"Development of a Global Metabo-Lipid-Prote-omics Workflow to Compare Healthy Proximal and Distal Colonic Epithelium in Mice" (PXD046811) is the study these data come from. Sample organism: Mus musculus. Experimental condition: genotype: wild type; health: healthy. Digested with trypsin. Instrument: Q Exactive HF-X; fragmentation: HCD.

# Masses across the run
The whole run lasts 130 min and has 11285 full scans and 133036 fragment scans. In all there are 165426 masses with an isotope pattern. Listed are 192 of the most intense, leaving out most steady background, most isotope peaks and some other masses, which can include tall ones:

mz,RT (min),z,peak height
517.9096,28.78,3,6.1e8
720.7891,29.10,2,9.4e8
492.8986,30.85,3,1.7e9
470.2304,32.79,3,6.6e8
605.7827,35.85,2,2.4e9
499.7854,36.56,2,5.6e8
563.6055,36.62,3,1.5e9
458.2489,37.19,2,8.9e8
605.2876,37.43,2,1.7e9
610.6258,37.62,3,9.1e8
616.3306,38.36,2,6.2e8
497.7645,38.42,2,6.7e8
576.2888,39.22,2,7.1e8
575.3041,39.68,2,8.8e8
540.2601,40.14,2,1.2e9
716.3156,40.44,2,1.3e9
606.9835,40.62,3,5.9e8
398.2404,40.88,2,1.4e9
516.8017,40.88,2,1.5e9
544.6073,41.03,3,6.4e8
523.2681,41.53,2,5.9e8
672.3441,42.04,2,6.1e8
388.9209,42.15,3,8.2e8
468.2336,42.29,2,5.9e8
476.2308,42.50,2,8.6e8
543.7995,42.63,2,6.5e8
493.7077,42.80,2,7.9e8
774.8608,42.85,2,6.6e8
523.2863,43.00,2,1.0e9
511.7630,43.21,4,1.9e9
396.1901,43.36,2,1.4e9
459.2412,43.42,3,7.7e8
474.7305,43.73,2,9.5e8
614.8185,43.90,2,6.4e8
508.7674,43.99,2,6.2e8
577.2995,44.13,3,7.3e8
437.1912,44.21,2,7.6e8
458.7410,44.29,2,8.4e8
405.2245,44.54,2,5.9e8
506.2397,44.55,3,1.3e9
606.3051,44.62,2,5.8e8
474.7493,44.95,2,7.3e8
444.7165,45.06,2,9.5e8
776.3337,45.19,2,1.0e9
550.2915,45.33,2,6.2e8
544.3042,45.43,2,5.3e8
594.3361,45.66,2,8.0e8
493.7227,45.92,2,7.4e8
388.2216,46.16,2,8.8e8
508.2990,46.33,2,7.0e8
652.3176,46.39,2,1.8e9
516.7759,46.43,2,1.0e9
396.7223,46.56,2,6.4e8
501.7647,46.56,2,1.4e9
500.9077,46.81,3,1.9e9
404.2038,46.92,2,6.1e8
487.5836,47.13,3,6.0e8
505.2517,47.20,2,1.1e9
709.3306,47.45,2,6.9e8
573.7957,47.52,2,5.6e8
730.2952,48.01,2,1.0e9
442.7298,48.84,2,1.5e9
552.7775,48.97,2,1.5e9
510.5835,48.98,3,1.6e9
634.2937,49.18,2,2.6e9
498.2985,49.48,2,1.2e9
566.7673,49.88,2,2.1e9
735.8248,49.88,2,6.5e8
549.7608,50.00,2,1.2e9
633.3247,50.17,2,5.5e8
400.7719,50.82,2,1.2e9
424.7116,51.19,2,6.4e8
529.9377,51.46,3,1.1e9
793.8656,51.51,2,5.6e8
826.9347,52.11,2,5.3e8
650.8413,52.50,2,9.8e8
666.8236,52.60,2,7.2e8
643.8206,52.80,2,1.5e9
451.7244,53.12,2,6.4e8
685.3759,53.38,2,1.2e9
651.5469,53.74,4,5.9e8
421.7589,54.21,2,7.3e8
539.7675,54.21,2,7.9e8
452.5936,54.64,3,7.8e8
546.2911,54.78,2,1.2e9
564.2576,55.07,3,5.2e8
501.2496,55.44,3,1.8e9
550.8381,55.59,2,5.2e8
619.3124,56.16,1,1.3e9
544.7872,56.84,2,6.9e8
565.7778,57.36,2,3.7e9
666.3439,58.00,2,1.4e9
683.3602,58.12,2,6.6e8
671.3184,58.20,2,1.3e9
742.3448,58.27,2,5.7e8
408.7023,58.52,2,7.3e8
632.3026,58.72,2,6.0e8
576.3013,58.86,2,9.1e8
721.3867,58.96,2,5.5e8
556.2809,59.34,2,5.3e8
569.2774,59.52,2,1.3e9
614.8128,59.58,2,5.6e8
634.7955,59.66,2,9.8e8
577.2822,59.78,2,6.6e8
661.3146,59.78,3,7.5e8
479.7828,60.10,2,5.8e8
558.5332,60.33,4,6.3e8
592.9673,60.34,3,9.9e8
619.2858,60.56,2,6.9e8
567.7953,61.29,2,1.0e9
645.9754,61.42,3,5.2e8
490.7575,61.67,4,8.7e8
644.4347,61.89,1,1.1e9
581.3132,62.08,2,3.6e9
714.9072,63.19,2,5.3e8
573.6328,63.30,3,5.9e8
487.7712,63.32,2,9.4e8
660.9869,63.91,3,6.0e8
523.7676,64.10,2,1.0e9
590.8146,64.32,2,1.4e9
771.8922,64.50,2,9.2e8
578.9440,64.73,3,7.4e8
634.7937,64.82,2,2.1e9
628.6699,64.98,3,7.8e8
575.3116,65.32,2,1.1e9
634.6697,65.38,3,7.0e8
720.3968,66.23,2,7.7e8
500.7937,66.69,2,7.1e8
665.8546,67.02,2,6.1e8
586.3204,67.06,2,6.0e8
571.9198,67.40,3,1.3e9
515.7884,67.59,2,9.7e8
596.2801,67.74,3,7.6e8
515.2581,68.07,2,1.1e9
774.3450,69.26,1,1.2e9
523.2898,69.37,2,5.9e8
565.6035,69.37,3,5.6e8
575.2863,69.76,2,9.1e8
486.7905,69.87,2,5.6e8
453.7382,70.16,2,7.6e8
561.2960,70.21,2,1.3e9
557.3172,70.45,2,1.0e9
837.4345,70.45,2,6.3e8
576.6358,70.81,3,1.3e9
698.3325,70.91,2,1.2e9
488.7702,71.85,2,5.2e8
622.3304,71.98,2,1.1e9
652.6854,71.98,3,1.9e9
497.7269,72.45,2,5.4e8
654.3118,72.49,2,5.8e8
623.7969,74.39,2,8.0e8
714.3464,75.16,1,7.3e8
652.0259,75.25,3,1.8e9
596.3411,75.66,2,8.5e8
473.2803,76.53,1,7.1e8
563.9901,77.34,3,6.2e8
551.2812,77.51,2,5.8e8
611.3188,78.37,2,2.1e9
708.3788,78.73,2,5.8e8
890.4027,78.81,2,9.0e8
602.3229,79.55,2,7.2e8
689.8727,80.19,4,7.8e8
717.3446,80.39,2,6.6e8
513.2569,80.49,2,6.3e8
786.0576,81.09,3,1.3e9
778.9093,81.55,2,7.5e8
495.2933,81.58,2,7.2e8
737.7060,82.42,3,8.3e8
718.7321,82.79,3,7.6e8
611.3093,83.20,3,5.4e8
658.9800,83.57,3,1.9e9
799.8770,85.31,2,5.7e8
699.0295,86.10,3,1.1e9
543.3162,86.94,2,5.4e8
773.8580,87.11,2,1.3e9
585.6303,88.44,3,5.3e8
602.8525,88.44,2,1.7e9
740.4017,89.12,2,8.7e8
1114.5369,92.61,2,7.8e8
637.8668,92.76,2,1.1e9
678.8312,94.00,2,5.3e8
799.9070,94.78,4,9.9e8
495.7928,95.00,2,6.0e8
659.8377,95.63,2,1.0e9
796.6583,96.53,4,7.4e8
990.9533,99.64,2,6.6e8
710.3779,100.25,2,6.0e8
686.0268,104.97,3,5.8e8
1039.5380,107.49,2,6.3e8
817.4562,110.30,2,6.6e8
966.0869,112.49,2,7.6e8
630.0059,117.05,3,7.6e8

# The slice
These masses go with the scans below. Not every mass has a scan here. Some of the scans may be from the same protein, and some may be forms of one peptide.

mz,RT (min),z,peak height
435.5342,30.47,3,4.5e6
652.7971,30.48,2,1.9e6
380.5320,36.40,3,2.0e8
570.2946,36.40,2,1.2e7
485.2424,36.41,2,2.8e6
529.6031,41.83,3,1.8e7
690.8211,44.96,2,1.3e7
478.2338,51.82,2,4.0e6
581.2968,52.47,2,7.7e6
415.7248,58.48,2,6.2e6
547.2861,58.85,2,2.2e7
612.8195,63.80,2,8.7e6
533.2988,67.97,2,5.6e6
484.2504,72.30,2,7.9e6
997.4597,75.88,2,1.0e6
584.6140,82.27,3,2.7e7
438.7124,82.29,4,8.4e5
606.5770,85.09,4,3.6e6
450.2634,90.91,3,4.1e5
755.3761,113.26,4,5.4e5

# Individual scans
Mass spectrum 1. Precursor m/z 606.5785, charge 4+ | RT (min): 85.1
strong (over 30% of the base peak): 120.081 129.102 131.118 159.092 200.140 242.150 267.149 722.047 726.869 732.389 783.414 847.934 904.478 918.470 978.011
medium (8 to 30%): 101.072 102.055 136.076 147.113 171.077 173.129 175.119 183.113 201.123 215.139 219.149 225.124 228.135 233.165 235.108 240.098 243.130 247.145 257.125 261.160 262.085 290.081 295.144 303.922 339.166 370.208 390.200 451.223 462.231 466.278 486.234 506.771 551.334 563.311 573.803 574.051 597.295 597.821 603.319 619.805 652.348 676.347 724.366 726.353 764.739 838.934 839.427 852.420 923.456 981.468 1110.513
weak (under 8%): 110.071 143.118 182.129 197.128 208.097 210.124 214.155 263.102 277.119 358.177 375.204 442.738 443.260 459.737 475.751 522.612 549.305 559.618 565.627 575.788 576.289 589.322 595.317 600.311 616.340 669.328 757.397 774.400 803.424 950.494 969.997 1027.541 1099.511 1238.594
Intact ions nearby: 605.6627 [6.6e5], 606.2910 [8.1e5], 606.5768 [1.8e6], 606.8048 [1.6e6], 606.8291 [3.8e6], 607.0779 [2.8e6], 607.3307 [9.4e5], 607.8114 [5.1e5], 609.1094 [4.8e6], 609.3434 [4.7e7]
Sequences that fit:
1. LQQVFIELTLKEEQEEYKR (prob. 0.99)
Assigned peaks:
- 175.119: y1
- 466.278: y3
- 595.317: y4
- 724.366: y5
- 852.420: y6
- 981.468: y7
- 1110.513: y8
- 1238.594: y9
- 619.805: y9++
- 676.347: y10++
- 726.869: y11++
- 783.414: y12++
- 522.612: y12+++
- 847.934: y13++
- 565.627: y13+++
- 904.478: y14++
- 603.319: y14+++
- 978.011: y15++
- 652.348: y15+++
- 1027.541: y16++
- 242.150: b2
- 370.208: b3
- 616.340: b5
- 774.400: y12-H2O++
- 838.934: y13-H2O++
- 839.427: y13-NH3++
- 225.124: b2-NH3
- 214.155: a2
- 197.128: LT-H2O internal
- 200.140: QV-CO internal
- 215.139: LT internal
- 219.149: VF-CO internal
- 228.135: QV internal
- 233.165: FI-CO internal
- 247.145: VF internal
- 257.125: QQ internal
- 261.160: FI internal
- 375.204: QVF internal
- 390.200: FIE internal
- 101.072: immonium Q
- 102.055: immonium E
- 120.081: immonium F
- 136.076: immonium Y

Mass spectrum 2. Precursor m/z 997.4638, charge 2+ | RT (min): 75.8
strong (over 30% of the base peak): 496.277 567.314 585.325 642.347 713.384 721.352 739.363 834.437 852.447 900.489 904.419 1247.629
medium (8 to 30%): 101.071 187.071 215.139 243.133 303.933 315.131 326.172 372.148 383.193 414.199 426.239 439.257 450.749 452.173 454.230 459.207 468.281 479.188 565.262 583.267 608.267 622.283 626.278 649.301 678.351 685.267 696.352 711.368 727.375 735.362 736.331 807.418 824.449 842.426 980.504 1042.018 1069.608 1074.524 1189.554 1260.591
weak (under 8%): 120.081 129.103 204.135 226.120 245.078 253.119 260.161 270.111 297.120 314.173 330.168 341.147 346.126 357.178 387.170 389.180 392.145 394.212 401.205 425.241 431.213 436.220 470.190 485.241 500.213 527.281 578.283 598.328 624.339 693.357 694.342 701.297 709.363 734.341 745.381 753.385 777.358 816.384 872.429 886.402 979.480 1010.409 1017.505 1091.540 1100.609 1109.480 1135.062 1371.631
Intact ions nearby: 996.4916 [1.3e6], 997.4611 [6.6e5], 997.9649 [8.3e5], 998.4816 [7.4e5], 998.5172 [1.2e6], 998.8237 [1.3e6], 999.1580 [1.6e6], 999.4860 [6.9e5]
Sequences that fit:
1. LTDEFQAN[Deamidated]GIPASGIC[Carbamidomethyl]DGK (prob. 0.99)
Assigned peaks:
- 204.135: y2
- 479.188: y4
- 649.301: y6
- 736.331: y7
- 904.419: y9
- 1017.505: y10
- 1074.524: y11
- 1189.554: y12
- 1260.591: y13
- 215.139: b2
- 330.168: b3
- 459.207: b4
- 734.341: b6
- 129.103: y1-H2O
- 886.402: y9-H2O
- 622.283: y13-NH3++
- 1371.631: y14-NH3
- 431.213: a4
- 101.071: immonium Q
- 120.081: immonium F

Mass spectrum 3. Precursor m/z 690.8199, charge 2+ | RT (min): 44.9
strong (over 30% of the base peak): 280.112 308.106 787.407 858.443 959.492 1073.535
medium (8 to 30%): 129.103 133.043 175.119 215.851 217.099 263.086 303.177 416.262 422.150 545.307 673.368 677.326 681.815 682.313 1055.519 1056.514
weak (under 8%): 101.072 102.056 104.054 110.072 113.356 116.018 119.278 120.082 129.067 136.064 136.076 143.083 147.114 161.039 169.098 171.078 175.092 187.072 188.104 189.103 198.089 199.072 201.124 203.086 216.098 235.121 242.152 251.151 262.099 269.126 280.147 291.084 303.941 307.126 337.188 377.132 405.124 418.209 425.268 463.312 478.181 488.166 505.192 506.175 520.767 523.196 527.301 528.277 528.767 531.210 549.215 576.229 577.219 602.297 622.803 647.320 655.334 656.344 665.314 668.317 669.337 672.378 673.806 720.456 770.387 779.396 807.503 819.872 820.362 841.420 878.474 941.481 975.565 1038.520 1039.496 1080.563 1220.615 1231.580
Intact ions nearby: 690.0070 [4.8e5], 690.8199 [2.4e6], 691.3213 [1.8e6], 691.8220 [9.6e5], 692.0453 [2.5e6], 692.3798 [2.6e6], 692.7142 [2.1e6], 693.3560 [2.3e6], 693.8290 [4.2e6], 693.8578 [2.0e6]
Sequences that fit:
1. C[Carbamidomethyl]FNTANQELQR (prob. 0.99)
Assigned peaks:
- 175.119: y1
- 303.177: y2
- 416.262: y3
- 545.307: y4
- 673.368: y5
- 337.188: y5++
- 787.407: y6
- 858.443: y7
- 959.492: y8
- 1073.535: y9
- 1220.615: y10
- 308.106: b2
- 422.150: b3
- 523.196: b4
- 528.277: y4-NH3
- 656.344: y5-NH3
- 770.387: y6-NH3
- 841.420: y7-NH3
- 941.481: y8-H2O
- 1055.519: y9-H2O
- 1056.514: y9-NH3
- 602.297: y10-NH3++
- 405.124: b3-NH3
- 505.192: b4-H2O
- 506.175: b4-NH3
- 576.229: b5-H2O
- 133.043: a1
- 280.112: a2
- 681.815: p-H2O++
- 682.313: p-NH3++
- 188.104: NT-CO internal
- 198.089: NT-H2O internal
- 216.098: NT internal
- 242.152: LQ internal
- 101.072: immonium Q
- 102.056: immonium E
- 120.082: immonium F

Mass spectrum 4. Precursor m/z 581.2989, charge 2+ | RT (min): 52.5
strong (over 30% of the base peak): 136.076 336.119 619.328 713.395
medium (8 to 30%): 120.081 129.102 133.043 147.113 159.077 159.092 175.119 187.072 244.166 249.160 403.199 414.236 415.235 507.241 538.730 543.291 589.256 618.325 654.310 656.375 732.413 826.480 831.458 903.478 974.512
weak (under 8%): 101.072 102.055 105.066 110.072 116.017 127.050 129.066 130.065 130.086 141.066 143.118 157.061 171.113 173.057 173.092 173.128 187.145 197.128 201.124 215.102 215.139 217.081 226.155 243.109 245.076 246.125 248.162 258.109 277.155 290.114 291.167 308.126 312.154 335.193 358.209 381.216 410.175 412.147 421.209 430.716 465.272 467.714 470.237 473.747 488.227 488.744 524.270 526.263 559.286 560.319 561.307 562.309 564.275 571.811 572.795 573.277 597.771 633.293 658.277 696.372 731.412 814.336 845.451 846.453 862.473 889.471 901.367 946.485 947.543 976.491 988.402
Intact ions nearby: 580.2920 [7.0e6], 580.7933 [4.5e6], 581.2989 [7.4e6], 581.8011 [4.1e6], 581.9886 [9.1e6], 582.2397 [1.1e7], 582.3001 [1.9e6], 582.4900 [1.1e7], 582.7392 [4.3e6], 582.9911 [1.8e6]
Sequences that fit:
1. GDYIGLQGNPK (prob. 0.99)
Assigned peaks:
- 147.113: y1
- 244.166: y2
- 358.209: y3
- 415.235: y4
- 543.291: y5
- 656.375: y6
- 713.395: y7
- 826.480: y8
- 173.057: b2
- 336.119: b3
- 129.102: y1-H2O
- 130.086: y1-NH3
- 226.155: y2-H2O
- 526.263: y5-NH3
- 696.372: y7-NH3
- 308.126: a3
- 101.072: immonium Q
- 136.076: immonium Y
Likely co-fragmented peptide: DELHHSGWNTC[Carbamidomethyl]SSC[Carbamidomethyl]FGDSTK, 4+, precursor 581.99. Ions: b2 245.076, y2 248.162, y3 335.193, y5 507.241, y6 654.310, y7 814.336, y9 988.402

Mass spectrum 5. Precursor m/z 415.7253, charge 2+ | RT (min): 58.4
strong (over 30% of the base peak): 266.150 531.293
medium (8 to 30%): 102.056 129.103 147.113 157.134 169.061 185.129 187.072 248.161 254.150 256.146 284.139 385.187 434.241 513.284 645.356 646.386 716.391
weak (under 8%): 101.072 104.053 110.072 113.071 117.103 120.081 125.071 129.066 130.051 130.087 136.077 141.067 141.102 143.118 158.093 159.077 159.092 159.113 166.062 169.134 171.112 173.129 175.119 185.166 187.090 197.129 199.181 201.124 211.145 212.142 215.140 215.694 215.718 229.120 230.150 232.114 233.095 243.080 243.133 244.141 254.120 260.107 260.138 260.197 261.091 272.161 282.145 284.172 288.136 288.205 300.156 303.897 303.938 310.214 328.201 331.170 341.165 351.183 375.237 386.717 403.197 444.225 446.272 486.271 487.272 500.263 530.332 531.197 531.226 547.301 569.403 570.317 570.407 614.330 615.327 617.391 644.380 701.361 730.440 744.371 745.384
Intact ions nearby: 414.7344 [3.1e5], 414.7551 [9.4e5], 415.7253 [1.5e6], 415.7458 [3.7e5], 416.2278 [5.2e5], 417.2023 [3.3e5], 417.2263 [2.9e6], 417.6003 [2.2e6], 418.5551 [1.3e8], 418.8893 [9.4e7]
Sequences that fit:
1. EGIPWTK (prob. 0.98)
Assigned peaks:
- 147.113: y1
- 248.161: y2
- 434.241: y3
- 531.293: y4
- 266.150: y4++
- 644.380: y5
- 187.072: b2
- 300.156: b3
- 129.103: y1-H2O
- 130.087: y1-NH3
- 230.150: y2-H2O
- 513.284: y4-H2O
- 169.061: b2-H2O
- 282.145: b3-H2O
- 102.056: a1
- 159.077: a2
- 272.161: a3
- 143.118: GI-CO internal
- 171.112: GI internal
- 211.145: IP internal
- 256.146: PW-CO internal
- 260.138: WT-CO internal
- 284.139: PW internal
- 288.136: WT internal
- 385.187: PWT internal
- 159.092: immonium W

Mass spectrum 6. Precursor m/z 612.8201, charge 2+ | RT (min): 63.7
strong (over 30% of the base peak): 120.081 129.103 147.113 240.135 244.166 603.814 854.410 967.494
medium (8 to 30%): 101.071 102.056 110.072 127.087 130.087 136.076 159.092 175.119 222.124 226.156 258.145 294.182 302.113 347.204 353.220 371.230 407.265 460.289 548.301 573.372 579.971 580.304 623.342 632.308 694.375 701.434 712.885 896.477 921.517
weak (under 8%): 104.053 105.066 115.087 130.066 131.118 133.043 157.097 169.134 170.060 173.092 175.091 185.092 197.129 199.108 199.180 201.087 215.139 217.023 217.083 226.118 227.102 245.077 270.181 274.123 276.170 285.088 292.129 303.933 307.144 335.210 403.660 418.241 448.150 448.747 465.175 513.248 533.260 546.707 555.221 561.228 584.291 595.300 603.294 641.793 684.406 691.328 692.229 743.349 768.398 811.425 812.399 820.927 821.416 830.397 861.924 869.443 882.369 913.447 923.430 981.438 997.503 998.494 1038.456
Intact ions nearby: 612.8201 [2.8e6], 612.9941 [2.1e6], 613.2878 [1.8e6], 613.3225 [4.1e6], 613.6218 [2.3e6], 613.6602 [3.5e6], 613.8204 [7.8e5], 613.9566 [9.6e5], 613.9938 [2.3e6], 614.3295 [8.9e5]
Sequences that fit:
1. EKLC[Carbamidomethyl]ASELFK (prob. 0.99)
Assigned peaks:
- 147.113: y1
- 294.182: y2
- 407.265: y3
- 623.342: y5
- 694.375: y6
- 854.410: y7
- 967.494: y8
- 548.301: y9++
- 258.145: b2
- 371.230: b3
- 129.103: y1-H2O
- 130.087: y1-NH3
- 276.170: y2-H2O
- 240.135: b2-H2O
- 353.220: b3-H2O
- 513.248: b4-H2O
- 584.291: b5-H2O
- 913.447: b8-H2O
- 102.056: a1
- 603.814: p-H2O++
- 448.150: C[Carbamidomethyl]ASE internal
- 120.081: immonium F
- 133.043: immonium C(cam)
Likely co-fragmented peptide: FSC[Carbamidomethyl]HC[Carbamidomethyl]PQGYQLLATR, 3+, precursor 613.29. Ions: y1 175.119, y3 347.204, y4 460.289, y5 573.372, b5 692.229, y6 701.434, y8 921.517

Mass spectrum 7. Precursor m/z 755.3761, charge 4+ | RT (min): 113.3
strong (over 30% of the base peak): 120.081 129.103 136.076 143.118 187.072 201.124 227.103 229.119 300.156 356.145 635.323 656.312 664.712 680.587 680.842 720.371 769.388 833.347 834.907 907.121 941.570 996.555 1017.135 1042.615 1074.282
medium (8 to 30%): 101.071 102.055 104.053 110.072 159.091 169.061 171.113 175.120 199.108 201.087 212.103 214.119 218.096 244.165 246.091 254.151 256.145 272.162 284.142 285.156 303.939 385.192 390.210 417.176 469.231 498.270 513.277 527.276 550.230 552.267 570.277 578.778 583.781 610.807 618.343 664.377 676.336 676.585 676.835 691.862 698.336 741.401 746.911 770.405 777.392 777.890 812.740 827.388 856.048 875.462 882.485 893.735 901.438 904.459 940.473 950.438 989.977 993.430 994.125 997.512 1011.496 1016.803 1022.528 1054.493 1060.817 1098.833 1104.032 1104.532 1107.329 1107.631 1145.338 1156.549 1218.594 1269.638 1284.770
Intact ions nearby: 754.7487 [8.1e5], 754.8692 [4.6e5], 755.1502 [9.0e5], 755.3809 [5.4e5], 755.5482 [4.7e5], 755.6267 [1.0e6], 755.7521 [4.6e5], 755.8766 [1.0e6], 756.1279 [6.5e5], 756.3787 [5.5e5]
Sequences that fit:
1. EGIPWTKVEYFDNGIIC[Carbamidomethyl]NLIEHSQR (prob. 0.99)
Assigned peaks:
- 175.120: y1
- 390.210: y3
- 527.276: y4
- 656.312: y5
- 769.388: y6
- 882.485: y7
- 1156.549: y9
- 578.778: y9++
- 1269.638: y10
- 635.323: y10++
- 691.862: y11++
- 720.371: y12++
- 777.392: y13++
- 834.907: y14++
- 989.977: y16++
- 1054.493: y17++
- 1104.032: y18++
- 1218.594: y20++
- 812.740: y20+++
- 907.121: y22+++
- 680.587: y22++++
- 187.072: b2
- 300.156: b3
- 570.277: y9-NH3++
- 169.061: b2-H2O
- 1022.528: b9-H2O
- 102.055: a1
- 272.162: a3
- 285.156: NGI internal
- 498.270: IPWT internal
- 101.071: immonium Q
- 110.072: immonium H
- 120.081: immonium F
- 136.076: immonium Y
- 159.091: immonium W
- 680.842: y22++++ M+1
- 777.890: y13++ M+1
- 1104.532: y18++ M+1

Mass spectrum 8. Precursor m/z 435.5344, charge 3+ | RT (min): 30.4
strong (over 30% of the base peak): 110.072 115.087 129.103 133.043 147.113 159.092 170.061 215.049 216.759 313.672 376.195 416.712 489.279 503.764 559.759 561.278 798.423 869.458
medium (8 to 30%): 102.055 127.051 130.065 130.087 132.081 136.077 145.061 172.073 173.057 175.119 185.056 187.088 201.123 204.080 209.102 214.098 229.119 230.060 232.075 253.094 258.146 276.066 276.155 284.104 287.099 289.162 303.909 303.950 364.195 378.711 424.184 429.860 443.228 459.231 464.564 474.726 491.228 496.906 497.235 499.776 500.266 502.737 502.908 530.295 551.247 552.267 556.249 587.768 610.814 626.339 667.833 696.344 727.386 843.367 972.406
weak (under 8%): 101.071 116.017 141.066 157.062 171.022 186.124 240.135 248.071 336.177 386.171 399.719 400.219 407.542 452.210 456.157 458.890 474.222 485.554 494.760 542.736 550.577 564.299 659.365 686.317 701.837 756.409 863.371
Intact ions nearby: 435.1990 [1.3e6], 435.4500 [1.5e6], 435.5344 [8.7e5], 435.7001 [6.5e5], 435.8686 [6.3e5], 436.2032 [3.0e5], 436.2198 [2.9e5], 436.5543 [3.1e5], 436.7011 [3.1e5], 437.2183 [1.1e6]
Sequences that fit:
1. WNGDDREGVEK (prob. 0.99)
Assigned peaks:
- 147.113: y1
- 276.155: y2
- 416.712: y7++
- 474.222: y8++
- 502.737: y9++
- 559.759: y10++
- 129.103: y1-H2O
- 130.087: y1-NH3
- 258.146: y2-H2O
- 551.247: y10-NH3++
- 284.104: b2-NH3
- 456.157: b4-NH3
- 429.860: p-NH3+++
- 287.099: NGD internal
- 102.055: immonium E
- 159.092: immonium W
Likely co-fragmented peptide: AC[Carbamidomethyl]DGNVDHAATHISNR, 4+, precursor 435.20. Ions: y1 175.119, b2 232.075, y2 289.162, y3 376.195, y4 489.279, y5 626.339, y6 727.386, y7 798.423, y8 869.458

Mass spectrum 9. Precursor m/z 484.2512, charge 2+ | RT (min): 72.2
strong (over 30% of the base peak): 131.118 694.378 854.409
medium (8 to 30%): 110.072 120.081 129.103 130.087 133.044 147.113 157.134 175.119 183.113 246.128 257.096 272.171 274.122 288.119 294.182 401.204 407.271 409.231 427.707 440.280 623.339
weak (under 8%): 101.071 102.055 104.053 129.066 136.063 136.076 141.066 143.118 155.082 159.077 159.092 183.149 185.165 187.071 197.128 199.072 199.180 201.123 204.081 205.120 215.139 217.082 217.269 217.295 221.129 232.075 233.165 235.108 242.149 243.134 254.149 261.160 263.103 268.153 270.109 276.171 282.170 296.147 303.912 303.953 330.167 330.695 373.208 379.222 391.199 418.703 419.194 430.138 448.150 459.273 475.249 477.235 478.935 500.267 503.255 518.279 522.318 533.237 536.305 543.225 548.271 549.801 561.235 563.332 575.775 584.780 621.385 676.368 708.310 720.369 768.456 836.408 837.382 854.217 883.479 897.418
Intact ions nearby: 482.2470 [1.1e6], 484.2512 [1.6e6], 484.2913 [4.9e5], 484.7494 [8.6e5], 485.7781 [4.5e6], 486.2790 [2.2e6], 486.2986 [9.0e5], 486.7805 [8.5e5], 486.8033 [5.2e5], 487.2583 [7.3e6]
Relative to scan 6, this peptide measures about 257.14 Da lighter. Shared peaks include scan 6's y1, y2, y5, y6 and y7.
Sequences that fit:
1. LC[Carbamidomethyl]ASELFK (prob. 0.99)
Assigned peaks:
- 147.113: y1
- 294.182: y2
- 536.305: y4
- 623.339: y5
- 694.378: y6
- 854.409: y7
- 427.707: y7++
- 274.122: b2
- 561.235: b5
- 129.103: y1-H2O
- 130.087: y1-NH3
- 276.171: y2-H2O
- 676.368: y6-H2O
- 837.382: y7-NH3
- 418.703: y7-H2O++
- 419.194: y7-NH3++
- 543.225: b5-H2O
- 246.128: a2
- 533.237: a5
- 475.249: p-H2O++
- 141.066: AS-H2O internal
- 159.077: AS internal
- 199.072: SE-H2O internal
- 204.081: C[Carbamidomethyl]A-CO internal
- 215.139: EL-CO internal
- 217.082: SE internal
- 232.075: C[Carbamidomethyl]A internal
- 233.165: LF-CO internal
- 243.134: EL internal
- 261.160: LF internal
- 270.109: ASE-H2O internal
- 288.119: ASE internal
- 330.167: SEL internal
- 401.204: ASEL internal
- 448.150: C[Carbamidomethyl]ASE internal
- 477.235: SELF internal
- 102.055: immonium E
- 120.081: immonium F
- 133.044: immonium C(cam)

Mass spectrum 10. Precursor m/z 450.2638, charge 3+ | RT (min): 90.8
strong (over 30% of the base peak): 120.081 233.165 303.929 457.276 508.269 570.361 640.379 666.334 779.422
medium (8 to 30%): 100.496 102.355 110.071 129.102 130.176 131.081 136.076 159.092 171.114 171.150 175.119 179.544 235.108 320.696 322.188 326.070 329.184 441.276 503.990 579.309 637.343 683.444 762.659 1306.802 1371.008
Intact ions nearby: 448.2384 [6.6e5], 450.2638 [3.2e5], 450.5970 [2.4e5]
Sequences that fit:
1. KSQILISAWFR (prob. 0.99)
Assigned peaks:
- 175.119: y1
- 322.188: y2
- 508.269: y3
- 579.309: y4
- 666.334: y5
- 779.422: y6
- 457.276: b4
- 570.361: b5
- 683.444: b6
- 329.184: SQI internal
- 120.081: immonium F
- 159.092: immonium W

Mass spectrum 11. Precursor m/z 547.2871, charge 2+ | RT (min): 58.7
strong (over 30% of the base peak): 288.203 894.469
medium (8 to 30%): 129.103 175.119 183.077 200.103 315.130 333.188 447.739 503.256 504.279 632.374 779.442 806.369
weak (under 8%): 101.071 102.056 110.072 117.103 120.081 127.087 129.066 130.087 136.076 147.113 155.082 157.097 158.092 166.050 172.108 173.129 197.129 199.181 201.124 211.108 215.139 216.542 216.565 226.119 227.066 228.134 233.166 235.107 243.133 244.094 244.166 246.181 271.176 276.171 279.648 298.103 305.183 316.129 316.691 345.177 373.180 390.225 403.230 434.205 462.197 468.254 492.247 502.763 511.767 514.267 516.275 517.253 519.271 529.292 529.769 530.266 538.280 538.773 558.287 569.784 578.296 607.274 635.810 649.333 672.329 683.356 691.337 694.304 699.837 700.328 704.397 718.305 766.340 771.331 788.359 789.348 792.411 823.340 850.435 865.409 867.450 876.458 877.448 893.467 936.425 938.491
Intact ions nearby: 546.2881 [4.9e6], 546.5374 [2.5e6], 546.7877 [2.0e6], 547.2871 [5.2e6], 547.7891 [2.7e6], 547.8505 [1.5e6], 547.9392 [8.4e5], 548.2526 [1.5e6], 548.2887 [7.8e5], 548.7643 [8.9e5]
Sequences that fit:
1. QADFFQIPK (prob. 0.70)
2. AQDFFQIPK (prob. 0.25)
Assigned peaks, taking the likeliest candidate:
- 147.113: y1
- 244.166: y2
- 632.374: y5
- 316.691: y5++
- 779.442: y6
- 390.225: y6++
- 894.469: y7
- 447.739: y7++
- 200.103: b2
- 315.130: b3
- 462.197: b4
- 129.103: y1-H2O
- 130.087: y1-NH3
- 876.458: y7-H2O
- 877.448: y7-NH3
- 183.077: b2-NH3
- 298.103: b3-NH3
- 101.071: a1
- 172.108: a2
- 434.205: a4
- 538.280: p-H2O++
- 538.773: p-NH3++
- 120.081: immonium F

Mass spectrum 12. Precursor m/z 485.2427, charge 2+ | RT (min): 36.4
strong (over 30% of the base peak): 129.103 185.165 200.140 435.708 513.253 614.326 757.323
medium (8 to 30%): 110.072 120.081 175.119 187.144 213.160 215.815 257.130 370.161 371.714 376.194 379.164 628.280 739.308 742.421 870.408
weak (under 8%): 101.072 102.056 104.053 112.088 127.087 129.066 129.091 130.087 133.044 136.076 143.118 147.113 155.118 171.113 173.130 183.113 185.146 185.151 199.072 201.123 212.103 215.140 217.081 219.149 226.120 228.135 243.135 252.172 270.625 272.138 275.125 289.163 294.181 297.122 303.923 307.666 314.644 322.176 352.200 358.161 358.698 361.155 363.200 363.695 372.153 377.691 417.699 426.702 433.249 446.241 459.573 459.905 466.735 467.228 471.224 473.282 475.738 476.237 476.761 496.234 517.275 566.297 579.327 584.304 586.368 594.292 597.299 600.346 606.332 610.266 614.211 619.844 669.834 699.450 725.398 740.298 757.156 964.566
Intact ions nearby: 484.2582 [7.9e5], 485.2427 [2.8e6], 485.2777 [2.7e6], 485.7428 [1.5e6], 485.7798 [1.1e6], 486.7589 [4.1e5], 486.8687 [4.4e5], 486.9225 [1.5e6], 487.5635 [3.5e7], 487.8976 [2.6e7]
Sequences that fit:
1. VIEDHSNR (prob. 0.99)
Assigned peaks:
- 175.119: y1
- 289.163: y2
- 376.194: y3
- 513.253: y4
- 257.130: y4++
- 628.280: y5
- 314.644: y5++
- 757.323: y6
- 379.164: y6++
- 870.408: y7
- 435.708: y7++
- 213.160: b2
- 594.292: b5
- 272.138: y2-NH3
- 610.266: y5-H2O
- 739.308: y6-H2O
- 740.298: y6-NH3
- 370.161: y6-H2O++
- 426.702: y7-H2O++
- 185.165: a2
- 566.297: a5
- 476.237: p-H2O++
- 215.140: IE-CO internal
- 243.135: IE internal
- 358.161: IED internal
- 102.056: immonium E
- 110.072: immonium H
- 112.088: immonium R-NH3

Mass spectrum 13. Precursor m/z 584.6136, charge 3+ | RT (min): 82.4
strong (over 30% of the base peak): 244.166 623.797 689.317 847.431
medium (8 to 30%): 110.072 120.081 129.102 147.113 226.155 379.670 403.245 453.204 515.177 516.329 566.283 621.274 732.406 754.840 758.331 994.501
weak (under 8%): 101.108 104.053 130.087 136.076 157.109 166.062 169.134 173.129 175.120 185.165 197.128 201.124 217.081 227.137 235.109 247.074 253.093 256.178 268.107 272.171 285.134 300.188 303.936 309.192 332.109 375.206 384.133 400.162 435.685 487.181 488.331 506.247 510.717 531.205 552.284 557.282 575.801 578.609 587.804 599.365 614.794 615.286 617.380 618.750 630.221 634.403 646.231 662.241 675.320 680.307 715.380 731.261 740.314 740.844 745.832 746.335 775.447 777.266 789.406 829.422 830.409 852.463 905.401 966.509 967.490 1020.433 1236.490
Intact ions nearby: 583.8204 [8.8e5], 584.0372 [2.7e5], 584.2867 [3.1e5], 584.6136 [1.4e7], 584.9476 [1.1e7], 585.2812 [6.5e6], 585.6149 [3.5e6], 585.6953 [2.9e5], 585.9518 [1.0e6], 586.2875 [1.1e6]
Sequences that fit:
1. RVFITDDFHDMMPK (prob. 0.99)
Assigned peaks:
- 147.113: y1
- 244.166: y2
- 375.206: y3
- 506.247: y4
- 621.274: y5
- 758.331: y6
- 379.670: y6++
- 905.401: y7
- 453.204: y7++
- 1020.433: y8
- 510.717: y8++
- 618.750: y10++
- 256.178: b2
- 403.245: b3
- 516.329: b4
- 617.380: b5
- 309.192: b5++
- 732.406: b6
- 847.431: b7
- 994.501: b8
- 566.283: b9++
- 623.797: b10++
- 689.317: b11++
- 754.840: b12++
- 129.102: y1-H2O
- 130.087: y1-NH3
- 226.155: y2-H2O
- 227.137: y2-NH3
- 599.365: b5-H2O
- 300.188: b5-H2O++
- 715.380: b6-NH3
- 829.422: b7-H2O
- 830.409: b7-NH3
- 557.282: b9-H2O++
- 614.794: b10-H2O++
- 615.286: b10-NH3++
- 680.307: b11-H2O++
- 745.832: b12-H2O++
- 488.331: a4
- 966.509: a8
- 578.609: p-H2O+++
- 217.081: TD internal
- 247.074: DM internal
- 253.093: HD internal
- 285.134: FH internal
- 332.109: TDD internal
- 384.133: HDM internal
- 400.162: DFH internal
- 515.177: HDMM internal
- 531.205: FHDM internal
- 101.108: immonium K
- 104.053: immonium M
- 110.072: immonium H
- 120.081: immonium F
- 746.335: b12-H2O++ M+1

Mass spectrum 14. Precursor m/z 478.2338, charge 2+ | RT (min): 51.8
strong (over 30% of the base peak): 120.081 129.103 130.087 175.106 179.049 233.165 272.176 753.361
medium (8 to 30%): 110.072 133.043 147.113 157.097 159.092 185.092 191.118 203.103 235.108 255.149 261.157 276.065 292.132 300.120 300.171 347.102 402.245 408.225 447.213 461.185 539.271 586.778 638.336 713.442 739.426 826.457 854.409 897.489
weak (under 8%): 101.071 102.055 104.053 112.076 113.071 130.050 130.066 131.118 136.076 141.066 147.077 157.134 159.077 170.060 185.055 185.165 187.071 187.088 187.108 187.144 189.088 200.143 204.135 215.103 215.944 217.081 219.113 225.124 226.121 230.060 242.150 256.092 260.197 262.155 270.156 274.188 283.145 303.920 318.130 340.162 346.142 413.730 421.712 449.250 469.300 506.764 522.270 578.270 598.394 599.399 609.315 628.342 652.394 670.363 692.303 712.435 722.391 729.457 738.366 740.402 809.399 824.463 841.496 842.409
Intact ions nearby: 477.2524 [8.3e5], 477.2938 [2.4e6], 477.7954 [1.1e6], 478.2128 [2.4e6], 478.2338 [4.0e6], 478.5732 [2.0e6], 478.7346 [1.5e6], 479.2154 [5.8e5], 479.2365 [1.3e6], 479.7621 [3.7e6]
Sequences that fit:
1. TTDVMFGGK (prob. 0.99)
Assigned peaks:
- 147.113: y1
- 204.135: y2
- 261.157: y3
- 408.225: y4
- 539.271: y5
- 638.336: y6
- 753.361: y7
- 854.409: y8
- 203.103: b2
- 318.130: b3
- 129.103: y1-H2O
- 130.087: y1-NH3
- 187.108: y2-NH3
- 185.092: b2-H2O
- 300.120: b3-H2O
- 175.106: a2
- 346.142: DVM internal
- 104.053: immonium M
- 120.081: immonium F
Likely co-fragmented peptide: FIC[Carbamidomethyl]DASSLHQVR, 3+, precursor 478.24. Ions: y2 274.188, y3 402.245, y5 652.394, y6 739.426, y7 826.457, y8 897.489

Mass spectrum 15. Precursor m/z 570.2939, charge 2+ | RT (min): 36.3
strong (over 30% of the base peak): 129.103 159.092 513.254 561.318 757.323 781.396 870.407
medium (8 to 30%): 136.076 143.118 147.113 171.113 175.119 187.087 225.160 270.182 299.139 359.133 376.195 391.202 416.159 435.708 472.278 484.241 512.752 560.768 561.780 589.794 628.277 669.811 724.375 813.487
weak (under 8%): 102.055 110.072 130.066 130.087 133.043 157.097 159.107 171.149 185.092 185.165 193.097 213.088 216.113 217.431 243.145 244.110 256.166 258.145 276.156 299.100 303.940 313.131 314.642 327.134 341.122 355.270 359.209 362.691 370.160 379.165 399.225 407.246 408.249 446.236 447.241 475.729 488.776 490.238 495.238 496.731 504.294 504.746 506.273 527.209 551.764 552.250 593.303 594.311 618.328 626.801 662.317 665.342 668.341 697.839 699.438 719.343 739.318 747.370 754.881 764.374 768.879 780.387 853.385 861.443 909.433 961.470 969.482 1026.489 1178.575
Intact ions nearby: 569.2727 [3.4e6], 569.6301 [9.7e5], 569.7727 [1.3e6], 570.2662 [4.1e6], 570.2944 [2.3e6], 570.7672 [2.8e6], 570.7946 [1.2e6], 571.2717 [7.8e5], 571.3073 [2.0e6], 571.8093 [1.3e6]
Against scan 12, this peptide measures about 170.10 Da heavier. The two peak together, so the shorter may have broken off the longer in the ion source. The peaks in common include that scan's y3, y4, y5, y5++, y6, y6++, y7 and y7++.
Sequences that fit:
1. LGVIEDHSNR (prob. 0.99)
Assigned peaks:
- 175.119: y1
- 376.195: y3
- 513.254: y4
- 628.277: y5
- 314.642: y5++
- 757.323: y6
- 379.165: y6++
- 870.407: y7
- 435.708: y7++
- 969.482: y8
- 1026.489: y9
- 171.113: b2
- 270.182: b3
- 495.238: y4-H2O
- 739.318: y6-H2O
- 370.160: y6-H2O++
- 853.385: y7-NH3
- 504.746: y9-H2O++
- 143.118: a2
- 561.780: p-NH3++
- 399.225: GVIE internal
- 102.055: immonium E
- 110.072: immonium H
Likely co-fragmented peptide: KALAAAGYDVEKNNSR, 3+, precursor 569.63. Ions: y4 490.238, y6 747.370, b9 861.443, y8 961.470

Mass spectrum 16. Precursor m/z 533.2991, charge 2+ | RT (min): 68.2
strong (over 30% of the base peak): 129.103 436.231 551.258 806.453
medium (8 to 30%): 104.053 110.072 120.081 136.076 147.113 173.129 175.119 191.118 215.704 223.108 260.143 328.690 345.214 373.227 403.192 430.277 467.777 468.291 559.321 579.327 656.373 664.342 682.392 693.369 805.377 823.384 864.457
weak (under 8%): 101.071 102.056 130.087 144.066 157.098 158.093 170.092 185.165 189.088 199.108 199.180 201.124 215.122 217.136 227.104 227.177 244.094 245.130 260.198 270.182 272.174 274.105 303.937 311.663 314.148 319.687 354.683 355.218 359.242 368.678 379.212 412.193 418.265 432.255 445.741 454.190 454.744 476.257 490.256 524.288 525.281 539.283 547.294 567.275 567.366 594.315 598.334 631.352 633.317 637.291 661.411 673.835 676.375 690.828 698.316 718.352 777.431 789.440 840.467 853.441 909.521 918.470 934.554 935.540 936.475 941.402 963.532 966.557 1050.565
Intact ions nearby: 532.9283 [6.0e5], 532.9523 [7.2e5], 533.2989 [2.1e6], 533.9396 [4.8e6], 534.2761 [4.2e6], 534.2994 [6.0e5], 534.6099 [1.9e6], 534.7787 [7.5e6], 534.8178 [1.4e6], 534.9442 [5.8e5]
Sequences that fit:
1. MKLNFSGLR (prob. 0.99)
Assigned peaks:
- 175.119: y1
- 432.255: y4
- 579.327: y5
- 693.369: y6
- 806.453: y7
- 934.554: y8
- 467.777: y8++
- 260.143: b2
- 373.227: b3
- 158.093: y1-NH3
- 355.218: b3-H2O
- 524.288: p-H2O++
- 104.053: immonium M
- 120.081: immonium F
Likely co-fragmented peptide: AFGHHSVSLLDGGFR, 3+, precursor 533.94. Ions: y3 379.212, y4 436.231, y5 551.258, y6 664.342, y7 777.431, b8 823.384, y8 864.457, b9 936.475, y9 963.532, y10 1050.565

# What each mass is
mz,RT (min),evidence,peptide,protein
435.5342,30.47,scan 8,WNGDDREGVEK,Myo1a
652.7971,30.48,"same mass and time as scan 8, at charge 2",WNGDDREGVEK,Myo1a
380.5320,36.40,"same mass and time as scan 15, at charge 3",LGVIEDHSNR,Hsp90b1
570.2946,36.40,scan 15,LGVIEDHSNR,Hsp90b1
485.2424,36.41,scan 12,VIEDHSNR,Hsp90b1
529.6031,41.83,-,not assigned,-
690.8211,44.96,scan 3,C[Carbamidomethyl]FNTANQELQR,Myo1a
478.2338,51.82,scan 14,TTDVMFGGK,Ahcyl1
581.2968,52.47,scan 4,GDYIGLQGNPK,Myo1a
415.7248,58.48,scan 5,EGIPWTK,Myo1a (or a close relative)
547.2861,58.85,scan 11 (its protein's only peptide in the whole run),QADFFQIPK (uncertain),"Heatr9, if the peptide is right (rests on one peptide)"
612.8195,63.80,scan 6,EKLC[Carbamidomethyl]ASELFK,Myo1a
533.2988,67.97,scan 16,MKLNFSGLR,Cbr2
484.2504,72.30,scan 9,LC[Carbamidomethyl]ASELFK,Myo1a
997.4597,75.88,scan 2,LTDEFQAN[Deamidated]GIPASGIC[Carbamidomethyl]DGK,Myo1a
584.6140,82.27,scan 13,RVFITDDFHDMMPK,Hsp90b1
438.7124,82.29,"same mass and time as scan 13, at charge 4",RVFITDDFHDMMPK,Hsp90b1
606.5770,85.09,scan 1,LQQVFIELTLKEEQEEYKR,Myo1a
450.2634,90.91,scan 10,KSQILISAWFR,Myo1a
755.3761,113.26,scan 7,EGIPWTKVEYFDNGIIC[Carbamidomethyl]NLIEHSQR,Myo1a

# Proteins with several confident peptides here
- Scans 1, 2, 3, 4, 5, 6, 7, 8, 9 and 10: 10 peptides of Unconventional myosin-Ia (Myo1a, O88329). These scans cover residues 279-297, 404-447, 649-659, 722-732, 812-822, 846-855 and 871-881 of its 1043 residues. 1 of the peptides could also come from a close relative.
- Scans 12, 13 and 15: 3 peptides of Endoplasmin (Hsp90b1, P08113). These scans cover residues 415-428 and 494-503 of its 802 residues.